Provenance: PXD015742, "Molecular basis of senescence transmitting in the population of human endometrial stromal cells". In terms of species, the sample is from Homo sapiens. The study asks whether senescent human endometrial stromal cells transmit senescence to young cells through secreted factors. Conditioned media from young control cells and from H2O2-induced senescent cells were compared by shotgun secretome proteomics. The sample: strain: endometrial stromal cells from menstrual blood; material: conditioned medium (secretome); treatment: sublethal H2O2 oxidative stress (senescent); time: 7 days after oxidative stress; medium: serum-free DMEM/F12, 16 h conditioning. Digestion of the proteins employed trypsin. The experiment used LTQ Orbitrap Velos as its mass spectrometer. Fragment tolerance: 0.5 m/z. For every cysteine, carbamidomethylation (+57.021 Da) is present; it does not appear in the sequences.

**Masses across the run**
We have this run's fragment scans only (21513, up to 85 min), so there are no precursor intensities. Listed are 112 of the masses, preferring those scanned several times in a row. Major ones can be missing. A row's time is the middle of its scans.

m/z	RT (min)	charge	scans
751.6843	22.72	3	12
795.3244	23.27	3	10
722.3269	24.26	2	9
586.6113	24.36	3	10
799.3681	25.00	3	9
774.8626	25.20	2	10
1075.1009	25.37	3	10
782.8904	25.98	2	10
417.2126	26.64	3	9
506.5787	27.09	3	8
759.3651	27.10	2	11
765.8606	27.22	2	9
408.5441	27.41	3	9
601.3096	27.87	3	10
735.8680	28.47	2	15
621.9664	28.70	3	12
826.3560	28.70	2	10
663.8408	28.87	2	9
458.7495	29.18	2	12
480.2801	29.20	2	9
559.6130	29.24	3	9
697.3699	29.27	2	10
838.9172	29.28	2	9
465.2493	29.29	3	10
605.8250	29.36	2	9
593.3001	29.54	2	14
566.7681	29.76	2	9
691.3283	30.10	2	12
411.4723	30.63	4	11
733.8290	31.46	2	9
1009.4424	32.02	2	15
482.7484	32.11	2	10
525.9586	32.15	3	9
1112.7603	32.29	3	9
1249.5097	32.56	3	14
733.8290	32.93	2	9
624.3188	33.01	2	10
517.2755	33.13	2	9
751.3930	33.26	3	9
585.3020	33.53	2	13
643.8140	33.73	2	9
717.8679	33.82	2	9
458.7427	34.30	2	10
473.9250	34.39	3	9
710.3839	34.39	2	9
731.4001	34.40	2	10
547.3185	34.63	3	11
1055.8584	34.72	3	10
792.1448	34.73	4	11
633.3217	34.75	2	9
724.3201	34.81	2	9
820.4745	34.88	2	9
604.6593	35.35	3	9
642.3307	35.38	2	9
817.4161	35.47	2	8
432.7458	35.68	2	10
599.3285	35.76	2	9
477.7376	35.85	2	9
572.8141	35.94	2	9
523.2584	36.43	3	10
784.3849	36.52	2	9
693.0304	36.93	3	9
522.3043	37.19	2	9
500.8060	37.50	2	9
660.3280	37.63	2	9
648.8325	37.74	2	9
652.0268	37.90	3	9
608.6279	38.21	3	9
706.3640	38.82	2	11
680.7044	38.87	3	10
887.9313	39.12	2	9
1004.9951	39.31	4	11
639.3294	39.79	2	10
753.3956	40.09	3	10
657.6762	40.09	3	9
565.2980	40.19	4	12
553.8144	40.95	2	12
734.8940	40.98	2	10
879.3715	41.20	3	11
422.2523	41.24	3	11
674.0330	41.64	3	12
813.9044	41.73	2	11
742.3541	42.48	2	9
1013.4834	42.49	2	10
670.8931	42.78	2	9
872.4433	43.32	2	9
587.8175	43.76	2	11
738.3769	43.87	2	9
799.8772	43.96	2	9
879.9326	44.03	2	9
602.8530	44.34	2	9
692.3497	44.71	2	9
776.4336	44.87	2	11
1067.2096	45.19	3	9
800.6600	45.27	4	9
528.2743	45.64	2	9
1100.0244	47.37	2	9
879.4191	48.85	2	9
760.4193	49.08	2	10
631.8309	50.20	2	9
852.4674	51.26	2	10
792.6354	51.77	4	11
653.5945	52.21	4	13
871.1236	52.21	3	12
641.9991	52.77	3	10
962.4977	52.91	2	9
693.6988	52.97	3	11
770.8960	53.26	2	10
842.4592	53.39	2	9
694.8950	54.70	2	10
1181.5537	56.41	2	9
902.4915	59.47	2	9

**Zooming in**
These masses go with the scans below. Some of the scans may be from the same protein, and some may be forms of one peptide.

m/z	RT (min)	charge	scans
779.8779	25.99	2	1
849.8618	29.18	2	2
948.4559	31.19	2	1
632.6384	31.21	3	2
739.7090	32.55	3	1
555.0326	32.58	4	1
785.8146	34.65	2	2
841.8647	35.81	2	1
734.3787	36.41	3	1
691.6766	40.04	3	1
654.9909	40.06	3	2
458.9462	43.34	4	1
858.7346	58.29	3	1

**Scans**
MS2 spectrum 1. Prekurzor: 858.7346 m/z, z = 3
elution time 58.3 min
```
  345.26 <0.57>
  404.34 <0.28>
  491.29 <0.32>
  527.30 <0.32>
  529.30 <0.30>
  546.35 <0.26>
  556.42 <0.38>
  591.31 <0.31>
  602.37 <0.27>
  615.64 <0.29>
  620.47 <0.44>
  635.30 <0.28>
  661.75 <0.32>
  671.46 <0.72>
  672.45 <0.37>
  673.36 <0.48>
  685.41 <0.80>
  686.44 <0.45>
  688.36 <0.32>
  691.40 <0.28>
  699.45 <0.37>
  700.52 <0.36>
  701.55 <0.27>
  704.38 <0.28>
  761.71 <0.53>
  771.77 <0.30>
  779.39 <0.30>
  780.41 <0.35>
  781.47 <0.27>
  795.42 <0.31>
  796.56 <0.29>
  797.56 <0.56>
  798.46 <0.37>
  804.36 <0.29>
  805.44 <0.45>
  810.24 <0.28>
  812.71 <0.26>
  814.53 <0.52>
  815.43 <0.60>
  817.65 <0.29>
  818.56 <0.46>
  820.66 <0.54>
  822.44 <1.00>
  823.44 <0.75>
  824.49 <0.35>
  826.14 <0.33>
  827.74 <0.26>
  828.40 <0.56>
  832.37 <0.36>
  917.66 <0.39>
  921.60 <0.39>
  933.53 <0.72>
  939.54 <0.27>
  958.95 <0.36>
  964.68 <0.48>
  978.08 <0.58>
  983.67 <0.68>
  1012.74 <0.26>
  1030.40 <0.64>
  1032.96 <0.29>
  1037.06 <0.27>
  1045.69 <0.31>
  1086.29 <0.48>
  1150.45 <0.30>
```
Ions assigned: 404.34 [y4], 491.29 [y5], 620.47 [y6], 939.54 [y9], 591.31 [b5], 704.38 [b6], 761.71 [b13 2+], 818.56 [b14 2+], 978.08 [b17 2+], 1086.29 [b19 2+], 602.37 [y6-H2O], 691.40 [y7 or y13 2+]
Top hit: AEM[Oxidation]NELMEQTSEIITFAESGTAR
Certainty: leaning, 70%
Close rivals: AEMNELM[Oxidation]EQTSEIITFAESGTAR (doubtful, 20%)

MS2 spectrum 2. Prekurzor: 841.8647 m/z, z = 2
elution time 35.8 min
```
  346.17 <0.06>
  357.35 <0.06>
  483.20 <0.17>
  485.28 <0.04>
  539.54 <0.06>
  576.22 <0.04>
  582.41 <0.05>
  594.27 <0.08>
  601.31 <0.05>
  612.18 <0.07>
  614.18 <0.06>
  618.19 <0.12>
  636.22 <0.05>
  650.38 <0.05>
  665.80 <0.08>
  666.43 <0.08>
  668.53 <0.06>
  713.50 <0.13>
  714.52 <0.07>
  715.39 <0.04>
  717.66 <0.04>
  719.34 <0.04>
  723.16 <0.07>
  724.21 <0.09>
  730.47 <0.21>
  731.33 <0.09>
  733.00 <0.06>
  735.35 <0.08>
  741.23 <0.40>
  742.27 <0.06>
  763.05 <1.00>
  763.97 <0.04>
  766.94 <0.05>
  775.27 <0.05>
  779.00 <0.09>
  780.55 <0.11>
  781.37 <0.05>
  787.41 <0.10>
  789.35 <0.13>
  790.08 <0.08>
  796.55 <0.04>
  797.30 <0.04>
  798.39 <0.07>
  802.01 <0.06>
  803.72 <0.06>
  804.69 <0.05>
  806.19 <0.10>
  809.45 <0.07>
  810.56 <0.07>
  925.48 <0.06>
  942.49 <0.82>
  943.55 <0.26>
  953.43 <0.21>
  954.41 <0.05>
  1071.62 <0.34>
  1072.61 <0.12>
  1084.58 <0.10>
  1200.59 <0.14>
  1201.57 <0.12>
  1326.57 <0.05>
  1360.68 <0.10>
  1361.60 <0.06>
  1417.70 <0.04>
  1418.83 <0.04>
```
Ions assigned: 483.20 [y4], 612.18 [y5], 741.23 [y6], 953.43 [y8], 1084.58 [y9], 1326.57 [y11], 357.35 [b3], 485.28 [b4], 730.47 [b6], 942.49 [b8], 1071.62 [b9], 1200.59 [b10], 1360.68 [b11], 1417.70 [b12], 789.35 [b13 2+], 594.27 [y5-H2O], 723.16 [y6-H2O], 724.21 [y6-NH3], 582.41 [b5-NH3], 713.50 [b6-NH3], 925.48 [b8-NH3], 780.55 [b13-H2O 2+], 714.52 [b6-NH3 iso1], 731.33 [b6 iso1], 742.27 [y6 iso1], 943.55 [b8 iso1], 954.41 [y8 iso1], 1072.61 [b9 iso1], 1201.57 [b10 iso1], 1361.60 [b11 iso1], 1418.83 [b12 iso1]
Top hit: KDIQNMIVEECGCS
Certainty: confident, 99%

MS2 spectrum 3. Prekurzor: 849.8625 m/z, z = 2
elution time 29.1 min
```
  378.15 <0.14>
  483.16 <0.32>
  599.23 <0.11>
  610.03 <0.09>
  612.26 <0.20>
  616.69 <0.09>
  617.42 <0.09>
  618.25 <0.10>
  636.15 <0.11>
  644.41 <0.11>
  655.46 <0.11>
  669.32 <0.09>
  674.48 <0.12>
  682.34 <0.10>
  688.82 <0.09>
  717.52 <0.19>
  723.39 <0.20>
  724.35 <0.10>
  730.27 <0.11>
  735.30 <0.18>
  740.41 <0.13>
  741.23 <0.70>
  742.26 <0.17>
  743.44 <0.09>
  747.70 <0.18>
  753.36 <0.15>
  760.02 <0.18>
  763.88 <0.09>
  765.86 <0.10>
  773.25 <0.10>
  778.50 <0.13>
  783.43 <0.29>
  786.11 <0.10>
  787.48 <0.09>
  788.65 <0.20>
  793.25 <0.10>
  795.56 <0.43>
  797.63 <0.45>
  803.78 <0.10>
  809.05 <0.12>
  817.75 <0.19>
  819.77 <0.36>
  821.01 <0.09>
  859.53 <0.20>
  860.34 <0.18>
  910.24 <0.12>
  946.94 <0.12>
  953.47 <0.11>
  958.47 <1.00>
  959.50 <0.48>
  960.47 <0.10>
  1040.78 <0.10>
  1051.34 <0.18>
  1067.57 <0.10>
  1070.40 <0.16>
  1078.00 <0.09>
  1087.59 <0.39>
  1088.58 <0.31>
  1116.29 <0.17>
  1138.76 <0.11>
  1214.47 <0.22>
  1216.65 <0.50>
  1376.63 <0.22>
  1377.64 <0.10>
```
Relative to scan 2, the neutral mass is about 16.00 Da heavier. The peaks in common include scan 2's y4, y5, y6 and y8. Shifted by that mass, divided by the ion's charge: scan 2's b8 to 958.47, b9 to 1087.59, b10 to 1216.65, b11 to 1376.63, b13 2+ to 797.63.
Ions assigned: 483.16 [y4], 612.26 [y5], 741.23 [y6], 953.47 [y8], 1214.47 [y10], 599.23 [b5], 859.53 [b7], 958.47 [b8], 1087.59 [b9], 1216.65 [b10], 1376.63 [b11], 797.63 [b13 2+], 742.26 [y6 iso1], 959.50 [b8 iso1], 1088.58 [b9 iso1], 1377.64 [b11 iso1]
Top hit: KDIQNM[Oxidation]IVEECGCS
Certainty: confident, 99%

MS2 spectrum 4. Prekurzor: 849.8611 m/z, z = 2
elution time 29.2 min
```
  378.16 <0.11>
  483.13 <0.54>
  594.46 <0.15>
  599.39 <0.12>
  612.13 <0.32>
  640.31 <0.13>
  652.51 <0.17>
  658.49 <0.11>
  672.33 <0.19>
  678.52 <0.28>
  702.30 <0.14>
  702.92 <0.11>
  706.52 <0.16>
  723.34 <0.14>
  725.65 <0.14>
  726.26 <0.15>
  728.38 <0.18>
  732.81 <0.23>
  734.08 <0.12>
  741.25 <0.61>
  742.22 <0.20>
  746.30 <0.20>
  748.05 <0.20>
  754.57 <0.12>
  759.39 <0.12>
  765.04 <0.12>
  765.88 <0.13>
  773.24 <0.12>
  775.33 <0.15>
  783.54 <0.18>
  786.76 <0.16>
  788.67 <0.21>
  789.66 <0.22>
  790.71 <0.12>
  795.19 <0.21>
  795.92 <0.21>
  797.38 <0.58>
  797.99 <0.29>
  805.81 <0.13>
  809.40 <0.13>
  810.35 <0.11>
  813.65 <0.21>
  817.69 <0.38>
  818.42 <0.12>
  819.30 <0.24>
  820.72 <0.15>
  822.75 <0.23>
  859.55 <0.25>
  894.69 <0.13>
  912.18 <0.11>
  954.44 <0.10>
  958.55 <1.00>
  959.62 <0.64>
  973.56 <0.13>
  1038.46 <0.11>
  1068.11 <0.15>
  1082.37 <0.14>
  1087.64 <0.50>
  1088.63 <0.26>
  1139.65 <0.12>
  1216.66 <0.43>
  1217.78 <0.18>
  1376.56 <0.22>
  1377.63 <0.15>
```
The same precursor as scan 3 and at about the same time. The peaks in common include scan 3's b8, b9, b10, b11, b13 2+, y4, y5 and y6.
Ions assigned: 483.13 [y4], 612.13 [y5], 741.25 [y6], 599.39 [b5], 746.30 [b6], 859.55 [b7], 958.55 [b8], 1087.64 [b9], 1216.66 [b10], 1376.56 [b11], 797.38 [b13 2+], 728.38 [b6-H2O], 742.22 [y6 iso1], 959.62 [b8 iso1], 1088.63 [b9 iso1], 1217.78 [b10 iso1], 1377.63 [b11 iso1]
Top hit: KDIQNM[Oxidation]IVEECGCS
Certainty: confident, 99%

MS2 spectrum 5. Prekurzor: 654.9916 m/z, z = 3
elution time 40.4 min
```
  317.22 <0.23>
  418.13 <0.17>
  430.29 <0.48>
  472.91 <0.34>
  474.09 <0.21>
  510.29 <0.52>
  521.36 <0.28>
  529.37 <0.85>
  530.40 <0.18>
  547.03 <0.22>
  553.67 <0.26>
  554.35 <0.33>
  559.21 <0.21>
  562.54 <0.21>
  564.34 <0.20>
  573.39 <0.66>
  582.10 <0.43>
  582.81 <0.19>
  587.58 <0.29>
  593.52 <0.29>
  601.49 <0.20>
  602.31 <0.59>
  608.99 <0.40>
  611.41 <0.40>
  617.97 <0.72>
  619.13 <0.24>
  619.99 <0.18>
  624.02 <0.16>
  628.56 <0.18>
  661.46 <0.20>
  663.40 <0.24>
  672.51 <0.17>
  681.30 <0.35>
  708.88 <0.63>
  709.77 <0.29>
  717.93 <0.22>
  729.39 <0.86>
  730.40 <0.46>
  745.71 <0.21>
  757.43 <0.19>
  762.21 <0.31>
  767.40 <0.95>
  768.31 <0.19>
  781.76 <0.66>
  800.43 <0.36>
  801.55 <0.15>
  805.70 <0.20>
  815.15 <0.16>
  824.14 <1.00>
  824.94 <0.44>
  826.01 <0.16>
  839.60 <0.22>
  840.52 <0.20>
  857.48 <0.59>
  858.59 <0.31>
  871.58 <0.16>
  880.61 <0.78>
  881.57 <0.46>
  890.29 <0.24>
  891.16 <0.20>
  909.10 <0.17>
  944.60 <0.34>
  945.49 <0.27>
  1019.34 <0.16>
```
Ions assigned: 317.22 [y3], 430.29 [y4], 529.37 [y5], 729.39 [y7], 800.43 [y8], 857.48 [y9], 944.60 [y10], 472.91 [y10 2+], 601.49 [y12 2+], 681.30 [y13 2+], 745.71 [y14 2+], 602.31 [b5], 762.21 [b6], 1019.34 [b8], 553.67 [b9 2+], 582.10 [b10 2+], 617.97 [b11 2+], 661.46 [b12 2+], 717.93 [b13 2+], 767.40 [b14 2+], 824.14 [b15 2+], 880.61 [b16 2+], 909.10 [b17 2+], 573.39 [b10-H2O 2+], 871.58 [b16-H2O 2+], 890.29 [b7 or y16 2+], 530.40 [y5 iso1], 730.40 [y7 iso1], 801.55 [y8 iso1], 858.59 [y9 iso1]
Top hit: IACEQCQESGASLVLLGK
Certainty: confident, 99%

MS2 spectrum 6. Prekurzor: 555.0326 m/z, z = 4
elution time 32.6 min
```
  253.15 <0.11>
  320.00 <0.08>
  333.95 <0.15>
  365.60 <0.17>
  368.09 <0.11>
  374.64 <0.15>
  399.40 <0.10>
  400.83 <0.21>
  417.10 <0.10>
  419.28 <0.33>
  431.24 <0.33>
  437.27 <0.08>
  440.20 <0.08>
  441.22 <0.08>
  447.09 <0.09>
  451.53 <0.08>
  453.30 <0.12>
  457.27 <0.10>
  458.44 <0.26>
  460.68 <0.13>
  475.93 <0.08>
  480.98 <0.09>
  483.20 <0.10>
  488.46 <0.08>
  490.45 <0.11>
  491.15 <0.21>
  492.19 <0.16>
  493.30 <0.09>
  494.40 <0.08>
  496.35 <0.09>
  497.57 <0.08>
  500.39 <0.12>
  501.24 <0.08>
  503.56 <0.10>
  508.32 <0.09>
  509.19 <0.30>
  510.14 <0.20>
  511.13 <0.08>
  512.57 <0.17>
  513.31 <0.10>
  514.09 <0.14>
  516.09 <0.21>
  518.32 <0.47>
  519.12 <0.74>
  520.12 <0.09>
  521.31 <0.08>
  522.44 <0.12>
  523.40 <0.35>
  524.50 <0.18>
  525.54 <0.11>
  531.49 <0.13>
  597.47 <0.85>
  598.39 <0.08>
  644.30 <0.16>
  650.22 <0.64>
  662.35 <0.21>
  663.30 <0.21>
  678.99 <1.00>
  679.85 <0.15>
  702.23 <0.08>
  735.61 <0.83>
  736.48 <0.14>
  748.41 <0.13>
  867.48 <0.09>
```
Ions assigned: 516.09 [y9 2+], 597.47 [y10 2+], 678.99 [y11 2+], 735.61 [y12 2+], 650.22 [y16 3+], 748.41 [b6], 374.64 [b6 2+], 431.24 [b7 2+], 253.15 [b2-NH3]
Top hit: LRPM[Oxidation]SM[Oxidation]LYYDDGQNIIKK
Certainty: confident, 99%

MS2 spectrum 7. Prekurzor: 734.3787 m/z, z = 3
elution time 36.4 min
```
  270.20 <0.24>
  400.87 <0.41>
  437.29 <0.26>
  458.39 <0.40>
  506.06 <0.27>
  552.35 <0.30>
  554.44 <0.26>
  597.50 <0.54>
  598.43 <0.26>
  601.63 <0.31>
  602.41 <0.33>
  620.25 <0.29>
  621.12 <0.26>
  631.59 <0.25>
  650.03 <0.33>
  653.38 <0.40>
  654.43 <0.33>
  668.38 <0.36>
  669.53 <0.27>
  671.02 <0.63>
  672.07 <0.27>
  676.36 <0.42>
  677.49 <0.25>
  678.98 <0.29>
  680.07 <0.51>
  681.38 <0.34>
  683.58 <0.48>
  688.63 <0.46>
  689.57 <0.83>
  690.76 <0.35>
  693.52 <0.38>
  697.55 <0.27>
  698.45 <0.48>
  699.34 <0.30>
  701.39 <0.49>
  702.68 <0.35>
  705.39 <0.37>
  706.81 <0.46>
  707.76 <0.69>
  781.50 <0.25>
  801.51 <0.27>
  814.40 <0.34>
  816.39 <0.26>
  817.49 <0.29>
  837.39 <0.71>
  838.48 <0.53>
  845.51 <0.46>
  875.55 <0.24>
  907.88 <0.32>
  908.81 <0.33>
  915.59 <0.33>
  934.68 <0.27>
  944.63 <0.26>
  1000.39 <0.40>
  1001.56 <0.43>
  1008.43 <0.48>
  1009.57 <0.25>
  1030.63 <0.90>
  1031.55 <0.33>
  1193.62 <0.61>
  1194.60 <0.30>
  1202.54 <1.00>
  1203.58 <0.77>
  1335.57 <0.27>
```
Ions assigned: 915.59 [y8], 1030.63 [y9], 1193.62 [y10], 597.50 [y10 2+], 678.98 [y11 2+], 270.20 [b2], 845.51 [b7], 1008.43 [b8], 701.39 [b11 2+], 907.88 [b15 2+], 817.49 [a7], 1009.57 [b8 iso1], 1031.55 [y9 iso1], 1194.60 [y10 iso1]
Top hit: LRPM[Oxidation]SMLYYDDGQNIIKK
Certainty: tentative, 55%
Close rivals: LRPMSM[Oxidation]LYYDDGQNIIKK (doubtful, 30%)

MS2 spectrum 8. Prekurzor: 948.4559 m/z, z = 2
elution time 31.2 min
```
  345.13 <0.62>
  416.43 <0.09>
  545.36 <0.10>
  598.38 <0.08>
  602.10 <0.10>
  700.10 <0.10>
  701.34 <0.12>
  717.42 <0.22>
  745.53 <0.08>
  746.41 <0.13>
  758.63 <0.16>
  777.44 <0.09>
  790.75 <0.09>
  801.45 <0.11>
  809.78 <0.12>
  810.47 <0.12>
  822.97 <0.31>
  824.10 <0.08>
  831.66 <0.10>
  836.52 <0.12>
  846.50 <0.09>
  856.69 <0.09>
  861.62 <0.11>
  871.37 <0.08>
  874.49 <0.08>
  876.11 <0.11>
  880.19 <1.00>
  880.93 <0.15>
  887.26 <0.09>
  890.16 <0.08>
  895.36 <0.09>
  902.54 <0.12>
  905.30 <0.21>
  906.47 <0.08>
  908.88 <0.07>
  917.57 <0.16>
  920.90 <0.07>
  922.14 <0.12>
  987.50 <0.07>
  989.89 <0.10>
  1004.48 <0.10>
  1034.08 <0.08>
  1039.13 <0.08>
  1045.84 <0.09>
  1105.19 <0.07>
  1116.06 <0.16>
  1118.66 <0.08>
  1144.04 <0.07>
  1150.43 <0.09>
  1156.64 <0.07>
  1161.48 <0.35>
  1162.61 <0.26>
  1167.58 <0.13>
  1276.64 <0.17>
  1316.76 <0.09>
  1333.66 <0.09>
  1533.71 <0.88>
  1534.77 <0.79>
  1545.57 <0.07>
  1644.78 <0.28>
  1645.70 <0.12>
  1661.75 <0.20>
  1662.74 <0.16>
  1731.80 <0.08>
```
Ions assigned: 416.43 [y4], 545.36 [y5], 745.53 [y7], 874.49 [y8], 1161.48 [y11], 1276.64 [y12], 1533.71 [y15], 1661.75 [y16], 831.66 [y16 2+], 880.19 [y17 2+], 836.52 [b8], 1644.78 [y16-NH3], 345.13 [b3-H2O], 602.10 [b6-H2O], 717.42 [b7-H2O], 1004.48 [b10-H2O], 1333.66 [b13-H2O], 1731.80 [b17-H2O], 1162.61 [y11 iso1], 1534.77 [y15 iso1], 1645.70 [y16-NH3 iso1], 1662.74 [y16 iso1]
Top hit: HPQGSLDTGEEAEEVGLK
Certainty: confident, 99%

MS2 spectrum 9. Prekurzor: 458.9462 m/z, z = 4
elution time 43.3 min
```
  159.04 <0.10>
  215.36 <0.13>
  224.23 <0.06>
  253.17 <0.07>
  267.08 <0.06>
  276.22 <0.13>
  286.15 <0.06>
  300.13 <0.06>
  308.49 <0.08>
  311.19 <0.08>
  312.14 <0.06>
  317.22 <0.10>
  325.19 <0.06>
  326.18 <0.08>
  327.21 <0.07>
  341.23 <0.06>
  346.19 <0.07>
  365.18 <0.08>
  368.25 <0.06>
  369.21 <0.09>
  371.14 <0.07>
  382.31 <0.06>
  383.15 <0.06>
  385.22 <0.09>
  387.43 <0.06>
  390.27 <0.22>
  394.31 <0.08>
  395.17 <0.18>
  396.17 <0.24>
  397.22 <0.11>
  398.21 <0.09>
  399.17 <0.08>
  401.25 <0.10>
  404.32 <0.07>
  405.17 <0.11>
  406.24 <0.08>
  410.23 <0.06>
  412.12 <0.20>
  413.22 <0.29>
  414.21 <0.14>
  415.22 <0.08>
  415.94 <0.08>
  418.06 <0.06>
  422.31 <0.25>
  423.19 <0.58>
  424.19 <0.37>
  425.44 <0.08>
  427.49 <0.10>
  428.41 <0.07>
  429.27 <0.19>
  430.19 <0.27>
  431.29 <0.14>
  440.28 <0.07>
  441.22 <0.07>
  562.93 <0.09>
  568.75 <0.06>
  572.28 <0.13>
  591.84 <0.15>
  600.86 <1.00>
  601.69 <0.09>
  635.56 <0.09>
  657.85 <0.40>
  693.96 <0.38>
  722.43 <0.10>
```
Ions assigned: 722.43 [y6], 430.19 [b4], 286.15 [y2-H2O], 412.12 [b4-H2O], 413.22 [b4-NH3], 159.04 [a2]
Top hit: VSQDRDSEGHSEDSER
Certainty: fairly confident, 90%

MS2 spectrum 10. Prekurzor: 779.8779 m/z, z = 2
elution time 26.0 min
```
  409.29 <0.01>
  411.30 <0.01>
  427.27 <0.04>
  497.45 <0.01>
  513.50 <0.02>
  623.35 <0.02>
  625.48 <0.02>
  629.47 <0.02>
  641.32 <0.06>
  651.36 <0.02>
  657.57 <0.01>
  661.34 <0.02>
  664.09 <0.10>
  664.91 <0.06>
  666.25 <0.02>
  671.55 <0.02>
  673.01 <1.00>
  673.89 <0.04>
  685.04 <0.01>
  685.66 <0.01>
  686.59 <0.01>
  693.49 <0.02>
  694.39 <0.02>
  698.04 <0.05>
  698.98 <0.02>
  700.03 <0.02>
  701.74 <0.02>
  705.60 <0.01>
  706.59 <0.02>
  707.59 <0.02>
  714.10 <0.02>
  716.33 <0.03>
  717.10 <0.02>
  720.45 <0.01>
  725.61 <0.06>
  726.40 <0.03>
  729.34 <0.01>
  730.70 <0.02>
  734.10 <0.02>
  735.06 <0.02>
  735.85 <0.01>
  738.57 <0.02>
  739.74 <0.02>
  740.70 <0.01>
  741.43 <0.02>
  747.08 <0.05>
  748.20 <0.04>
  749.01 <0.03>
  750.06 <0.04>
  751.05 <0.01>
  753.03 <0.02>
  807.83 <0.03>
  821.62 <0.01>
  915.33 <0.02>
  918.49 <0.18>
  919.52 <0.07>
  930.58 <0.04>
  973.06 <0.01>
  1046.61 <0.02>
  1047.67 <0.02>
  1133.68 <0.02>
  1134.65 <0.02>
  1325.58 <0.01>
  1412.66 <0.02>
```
Ions assigned: 918.49 [y8], 673.01 [y12 2+], 641.32 [b6], 738.57 [b7], 664.09 [y12-H2O 2+], 623.35 [b6-H2O], 919.52 [y8 iso1]
Top hit: DVPNSQPEM[Oxidation]VEAVK
Certainty: fairly confident, 90%

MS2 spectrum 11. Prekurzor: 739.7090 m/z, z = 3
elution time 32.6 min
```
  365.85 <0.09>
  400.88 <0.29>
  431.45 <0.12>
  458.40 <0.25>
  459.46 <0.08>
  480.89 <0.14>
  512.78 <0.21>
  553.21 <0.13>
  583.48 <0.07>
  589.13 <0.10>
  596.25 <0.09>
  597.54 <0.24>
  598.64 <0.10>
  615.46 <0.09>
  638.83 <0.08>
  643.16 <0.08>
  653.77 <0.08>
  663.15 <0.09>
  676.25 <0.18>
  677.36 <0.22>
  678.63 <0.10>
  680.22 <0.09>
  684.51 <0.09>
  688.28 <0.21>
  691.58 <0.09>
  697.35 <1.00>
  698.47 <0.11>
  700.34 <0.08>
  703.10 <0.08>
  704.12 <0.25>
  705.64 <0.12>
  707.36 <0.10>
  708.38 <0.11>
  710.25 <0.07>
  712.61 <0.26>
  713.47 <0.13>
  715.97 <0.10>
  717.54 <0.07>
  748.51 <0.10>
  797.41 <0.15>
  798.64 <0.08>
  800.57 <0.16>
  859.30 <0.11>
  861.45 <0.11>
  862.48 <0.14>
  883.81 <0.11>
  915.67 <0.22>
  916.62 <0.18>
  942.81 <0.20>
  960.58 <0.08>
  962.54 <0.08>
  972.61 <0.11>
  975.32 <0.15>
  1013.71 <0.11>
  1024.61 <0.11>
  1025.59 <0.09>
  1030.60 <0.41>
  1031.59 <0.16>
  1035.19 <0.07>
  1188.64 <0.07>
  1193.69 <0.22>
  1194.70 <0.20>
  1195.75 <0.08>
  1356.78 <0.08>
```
Ions assigned: 615.46 [y5], 800.57 [y7], 400.88 [y7 2+], 458.40 [y8 2+], 1030.60 [y9], 1193.69 [y10], 1356.78 [y11], 748.51 [b6], 861.45 [b7], 431.45 [b7 2+], 1024.61 [b8], 512.78 [b8 2+], 859.30 [b14 2+], 583.48 [b5-H2O], 700.34 [b11-H2O 2+], 597.54 [y10 2+ or y5-H2O], 915.67 [y8 or b15 2+], 1025.59 [b8 iso1], 1031.59 [y9 iso1], 1194.70 [y10 iso1]
Top hit: LRPM[Oxidation]SM[Oxidation]LYYDDGQNIIKK
Certainty: fairly confident, 90%

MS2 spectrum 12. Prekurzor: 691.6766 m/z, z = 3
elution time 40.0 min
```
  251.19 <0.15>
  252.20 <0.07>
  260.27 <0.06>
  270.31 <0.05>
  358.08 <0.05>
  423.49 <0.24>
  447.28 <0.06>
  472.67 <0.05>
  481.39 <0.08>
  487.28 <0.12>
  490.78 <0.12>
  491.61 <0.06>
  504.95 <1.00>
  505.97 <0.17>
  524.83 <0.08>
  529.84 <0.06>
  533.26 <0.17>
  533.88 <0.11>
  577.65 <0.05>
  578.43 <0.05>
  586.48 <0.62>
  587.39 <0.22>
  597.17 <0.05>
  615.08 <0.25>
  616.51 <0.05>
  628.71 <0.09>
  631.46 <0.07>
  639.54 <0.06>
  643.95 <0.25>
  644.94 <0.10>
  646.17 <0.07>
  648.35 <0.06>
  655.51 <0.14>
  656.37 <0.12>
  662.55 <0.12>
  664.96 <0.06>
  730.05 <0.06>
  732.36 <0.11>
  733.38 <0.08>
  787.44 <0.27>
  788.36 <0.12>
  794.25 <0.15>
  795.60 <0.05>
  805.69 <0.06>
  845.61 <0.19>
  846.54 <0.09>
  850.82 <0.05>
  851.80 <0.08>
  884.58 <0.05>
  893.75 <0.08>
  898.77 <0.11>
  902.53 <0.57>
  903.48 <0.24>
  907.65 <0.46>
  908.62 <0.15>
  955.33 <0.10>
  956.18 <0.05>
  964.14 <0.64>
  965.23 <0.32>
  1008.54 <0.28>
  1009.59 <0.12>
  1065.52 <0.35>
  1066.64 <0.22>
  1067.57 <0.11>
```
Ions assigned: 260.27 [y2], 487.28 [y4], 787.44 [y7], 1065.52 [y9], 533.26 [y9 2+], 615.08 [y10 2+], 270.31 [b2], 732.36 [b6], 423.49 [b7 2+], 1008.54 [b8], 504.95 [b8 2+], 586.48 [b9 2+], 643.95 [b10 2+], 730.05 [b12 2+], 794.25 [b13 2+], 850.82 [b14 2+], 907.65 [b15 2+], 964.14 [b16 2+], 662.55 [y11-H2O 2+], 845.61 [b7 or y14-NH3 2+], 902.53 [y8 or y15 2+], 1009.59 [b8 iso1], 1066.64 [y9 iso1]
Top hit: LRPMSM[Oxidation]LYYDDGQNIIK
Certainty: fairly confident, 85%
Close rivals: LRPM[Oxidation]SMLYYDDGQNIIK (doubtful, 15%)

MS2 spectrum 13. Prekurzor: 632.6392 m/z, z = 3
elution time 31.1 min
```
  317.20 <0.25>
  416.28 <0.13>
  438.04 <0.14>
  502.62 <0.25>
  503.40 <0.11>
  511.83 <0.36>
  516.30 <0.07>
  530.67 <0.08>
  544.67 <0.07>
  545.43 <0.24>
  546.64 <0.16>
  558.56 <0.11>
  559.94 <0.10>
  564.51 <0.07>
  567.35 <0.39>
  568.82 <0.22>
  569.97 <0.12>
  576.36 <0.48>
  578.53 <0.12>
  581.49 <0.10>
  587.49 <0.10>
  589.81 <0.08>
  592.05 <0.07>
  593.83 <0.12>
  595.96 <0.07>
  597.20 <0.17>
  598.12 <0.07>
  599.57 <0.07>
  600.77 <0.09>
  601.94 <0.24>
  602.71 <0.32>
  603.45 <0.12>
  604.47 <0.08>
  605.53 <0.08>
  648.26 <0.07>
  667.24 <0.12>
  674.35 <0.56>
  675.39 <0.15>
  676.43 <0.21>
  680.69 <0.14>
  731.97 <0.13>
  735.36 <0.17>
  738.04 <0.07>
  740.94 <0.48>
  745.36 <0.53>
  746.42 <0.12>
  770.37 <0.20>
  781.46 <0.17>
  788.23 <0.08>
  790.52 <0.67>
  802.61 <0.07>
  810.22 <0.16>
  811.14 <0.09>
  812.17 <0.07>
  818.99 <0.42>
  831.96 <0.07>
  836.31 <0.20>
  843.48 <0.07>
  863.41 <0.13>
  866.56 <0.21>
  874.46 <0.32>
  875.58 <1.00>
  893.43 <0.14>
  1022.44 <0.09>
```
The same neutral mass as scan 8, at another charge and at about the same time. Recurring here: that scan's b8, y4, y5, y7 and y8.
Ions assigned: 317.20 [y3], 416.28 [y4], 545.43 [y5], 674.35 [y6], 745.36 [y7], 874.46 [y8], 530.67 [y10 2+], 581.49 [y11 2+], 735.36 [b7], 836.31 [b8], 893.43 [b9], 1022.44 [b10], 511.83 [b10 2+], 576.36 [b11 2+], 676.43 [b13 2+], 740.94 [b14 2+], 790.52 [b15 2+], 818.99 [b16 2+], 875.58 [b17 2+], 567.35 [b11-H2O 2+], 602.71 [b12-H2O 2+], 667.24 [b13-H2O 2+], 731.97 [b14-H2O 2+], 781.46 [b15-H2O 2+], 866.56 [b17-H2O 2+], 502.62 [y9 2+ or b10-H2O 2+], 675.39 [y6 iso1], 746.42 [y7 iso1]
Top hit: HPQGSLDTGEEAEEVGLK
Certainty: confident, 99%

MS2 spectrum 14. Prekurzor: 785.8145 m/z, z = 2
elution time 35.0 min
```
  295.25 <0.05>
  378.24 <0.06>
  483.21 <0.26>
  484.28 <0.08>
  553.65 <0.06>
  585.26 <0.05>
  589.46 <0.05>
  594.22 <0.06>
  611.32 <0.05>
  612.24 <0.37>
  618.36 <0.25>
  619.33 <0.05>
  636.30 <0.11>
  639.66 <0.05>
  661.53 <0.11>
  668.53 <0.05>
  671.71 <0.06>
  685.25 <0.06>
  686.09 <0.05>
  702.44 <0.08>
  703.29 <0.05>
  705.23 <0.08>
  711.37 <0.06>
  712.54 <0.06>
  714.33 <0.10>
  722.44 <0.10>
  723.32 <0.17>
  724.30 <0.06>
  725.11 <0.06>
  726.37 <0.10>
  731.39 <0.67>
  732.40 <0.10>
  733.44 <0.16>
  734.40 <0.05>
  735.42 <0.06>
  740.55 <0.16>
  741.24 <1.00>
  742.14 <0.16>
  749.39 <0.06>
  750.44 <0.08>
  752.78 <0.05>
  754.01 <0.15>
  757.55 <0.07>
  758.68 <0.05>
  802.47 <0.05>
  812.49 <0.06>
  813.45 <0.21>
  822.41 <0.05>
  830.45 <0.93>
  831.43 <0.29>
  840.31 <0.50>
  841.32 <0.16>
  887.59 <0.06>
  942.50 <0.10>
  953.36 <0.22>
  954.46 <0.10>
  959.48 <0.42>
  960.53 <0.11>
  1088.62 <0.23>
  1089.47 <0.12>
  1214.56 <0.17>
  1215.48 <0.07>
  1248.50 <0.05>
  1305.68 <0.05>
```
Relative to scan 4, this peptide measures about 128.09 Da lighter. Shared peaks include scan 4's y4, y5 and y6. Moved by the same mass: scan 4's b6 to 618.36 (b5 here), b7 to 731.39 (b6 here), b8 to 830.45 (b7 here), b9 to 959.48 (b8 here), b10 to 1088.62 (b9 here).
Ions assigned: 483.21 [y4], 612.24 [y5], 741.24 [y6], 840.31 [y7], 953.36 [y8], 1214.56 [y10], 618.36 [b5], 731.39 [b6], 830.45 [b7], 959.48 [b8], 1088.62 [b9], 1248.50 [b10], 1305.68 [b11], 594.22 [y5-H2O], 723.32 [y6-H2O], 822.41 [y7-H2O], 714.33 [b6-NH3], 812.49 [b7-H2O], 813.45 [b7-NH3], 942.50 [b8-NH3], 802.47 [a7], 484.28 [y4 iso1], 619.33 [b5 iso1], 724.30 [y6-H2O iso1], 732.40 [b6 iso1], 742.14 [y6 iso1], 831.43 [b7 iso1], 841.32 [y7 iso1], 954.46 [y8 iso1], 960.53 [b8 iso1], 1089.47 [b9 iso1], 1215.48 [y10 iso1]
Top hit: DIQNM[Oxidation]IVEECGCS
Certainty: confident, 99%

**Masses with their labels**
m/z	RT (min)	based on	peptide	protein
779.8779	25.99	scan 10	DVPNSQPEM[Oxidation]VEAVK	INHBA
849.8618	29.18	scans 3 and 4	KDIQNM[Oxidation]IVEECGCS	INHBA
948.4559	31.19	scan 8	HPQGSLDTGEEAEEVGLK	INHBA
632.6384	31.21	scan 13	HPQGSLDTGEEAEEVGLK	INHBA
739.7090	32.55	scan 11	LRPM[Oxidation]SM[Oxidation]LYYDDGQNIIKK	INHBA
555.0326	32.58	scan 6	LRPM[Oxidation]SM[Oxidation]LYYDDGQNIIKK	INHBA
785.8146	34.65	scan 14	DIQNM[Oxidation]IVEECGCS	INHBA
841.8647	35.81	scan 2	KDIQNMIVEECGCS	INHBA
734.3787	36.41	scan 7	LRPM[Oxidation]SMLYYDDGQNIIKK (site uncertain)	INHBA
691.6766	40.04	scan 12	LRPMSM[Oxidation]LYYDDGQNIIK (site uncertain)	INHBA
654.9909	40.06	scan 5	IACEQCQESGASLVLLGK	INHBA
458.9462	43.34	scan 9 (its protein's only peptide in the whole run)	VSQDRDSEGHSEDSER	FLG, a contaminant (rests on one peptide)
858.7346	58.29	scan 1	AEM[Oxidation]NELMEQTSEIITFAESGTAR (site uncertain)	INHBA

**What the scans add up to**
- Scans 1, 2, 3, 4, 5, 6, 7, 8, 10, 11, 12, 13 and 14: 8 peptides of Inhibin beta A chain (INHBA, P08476). These scans cover residues 46-59, 111-133, 181-198, 242-259 and 396-426 of its 426 residues.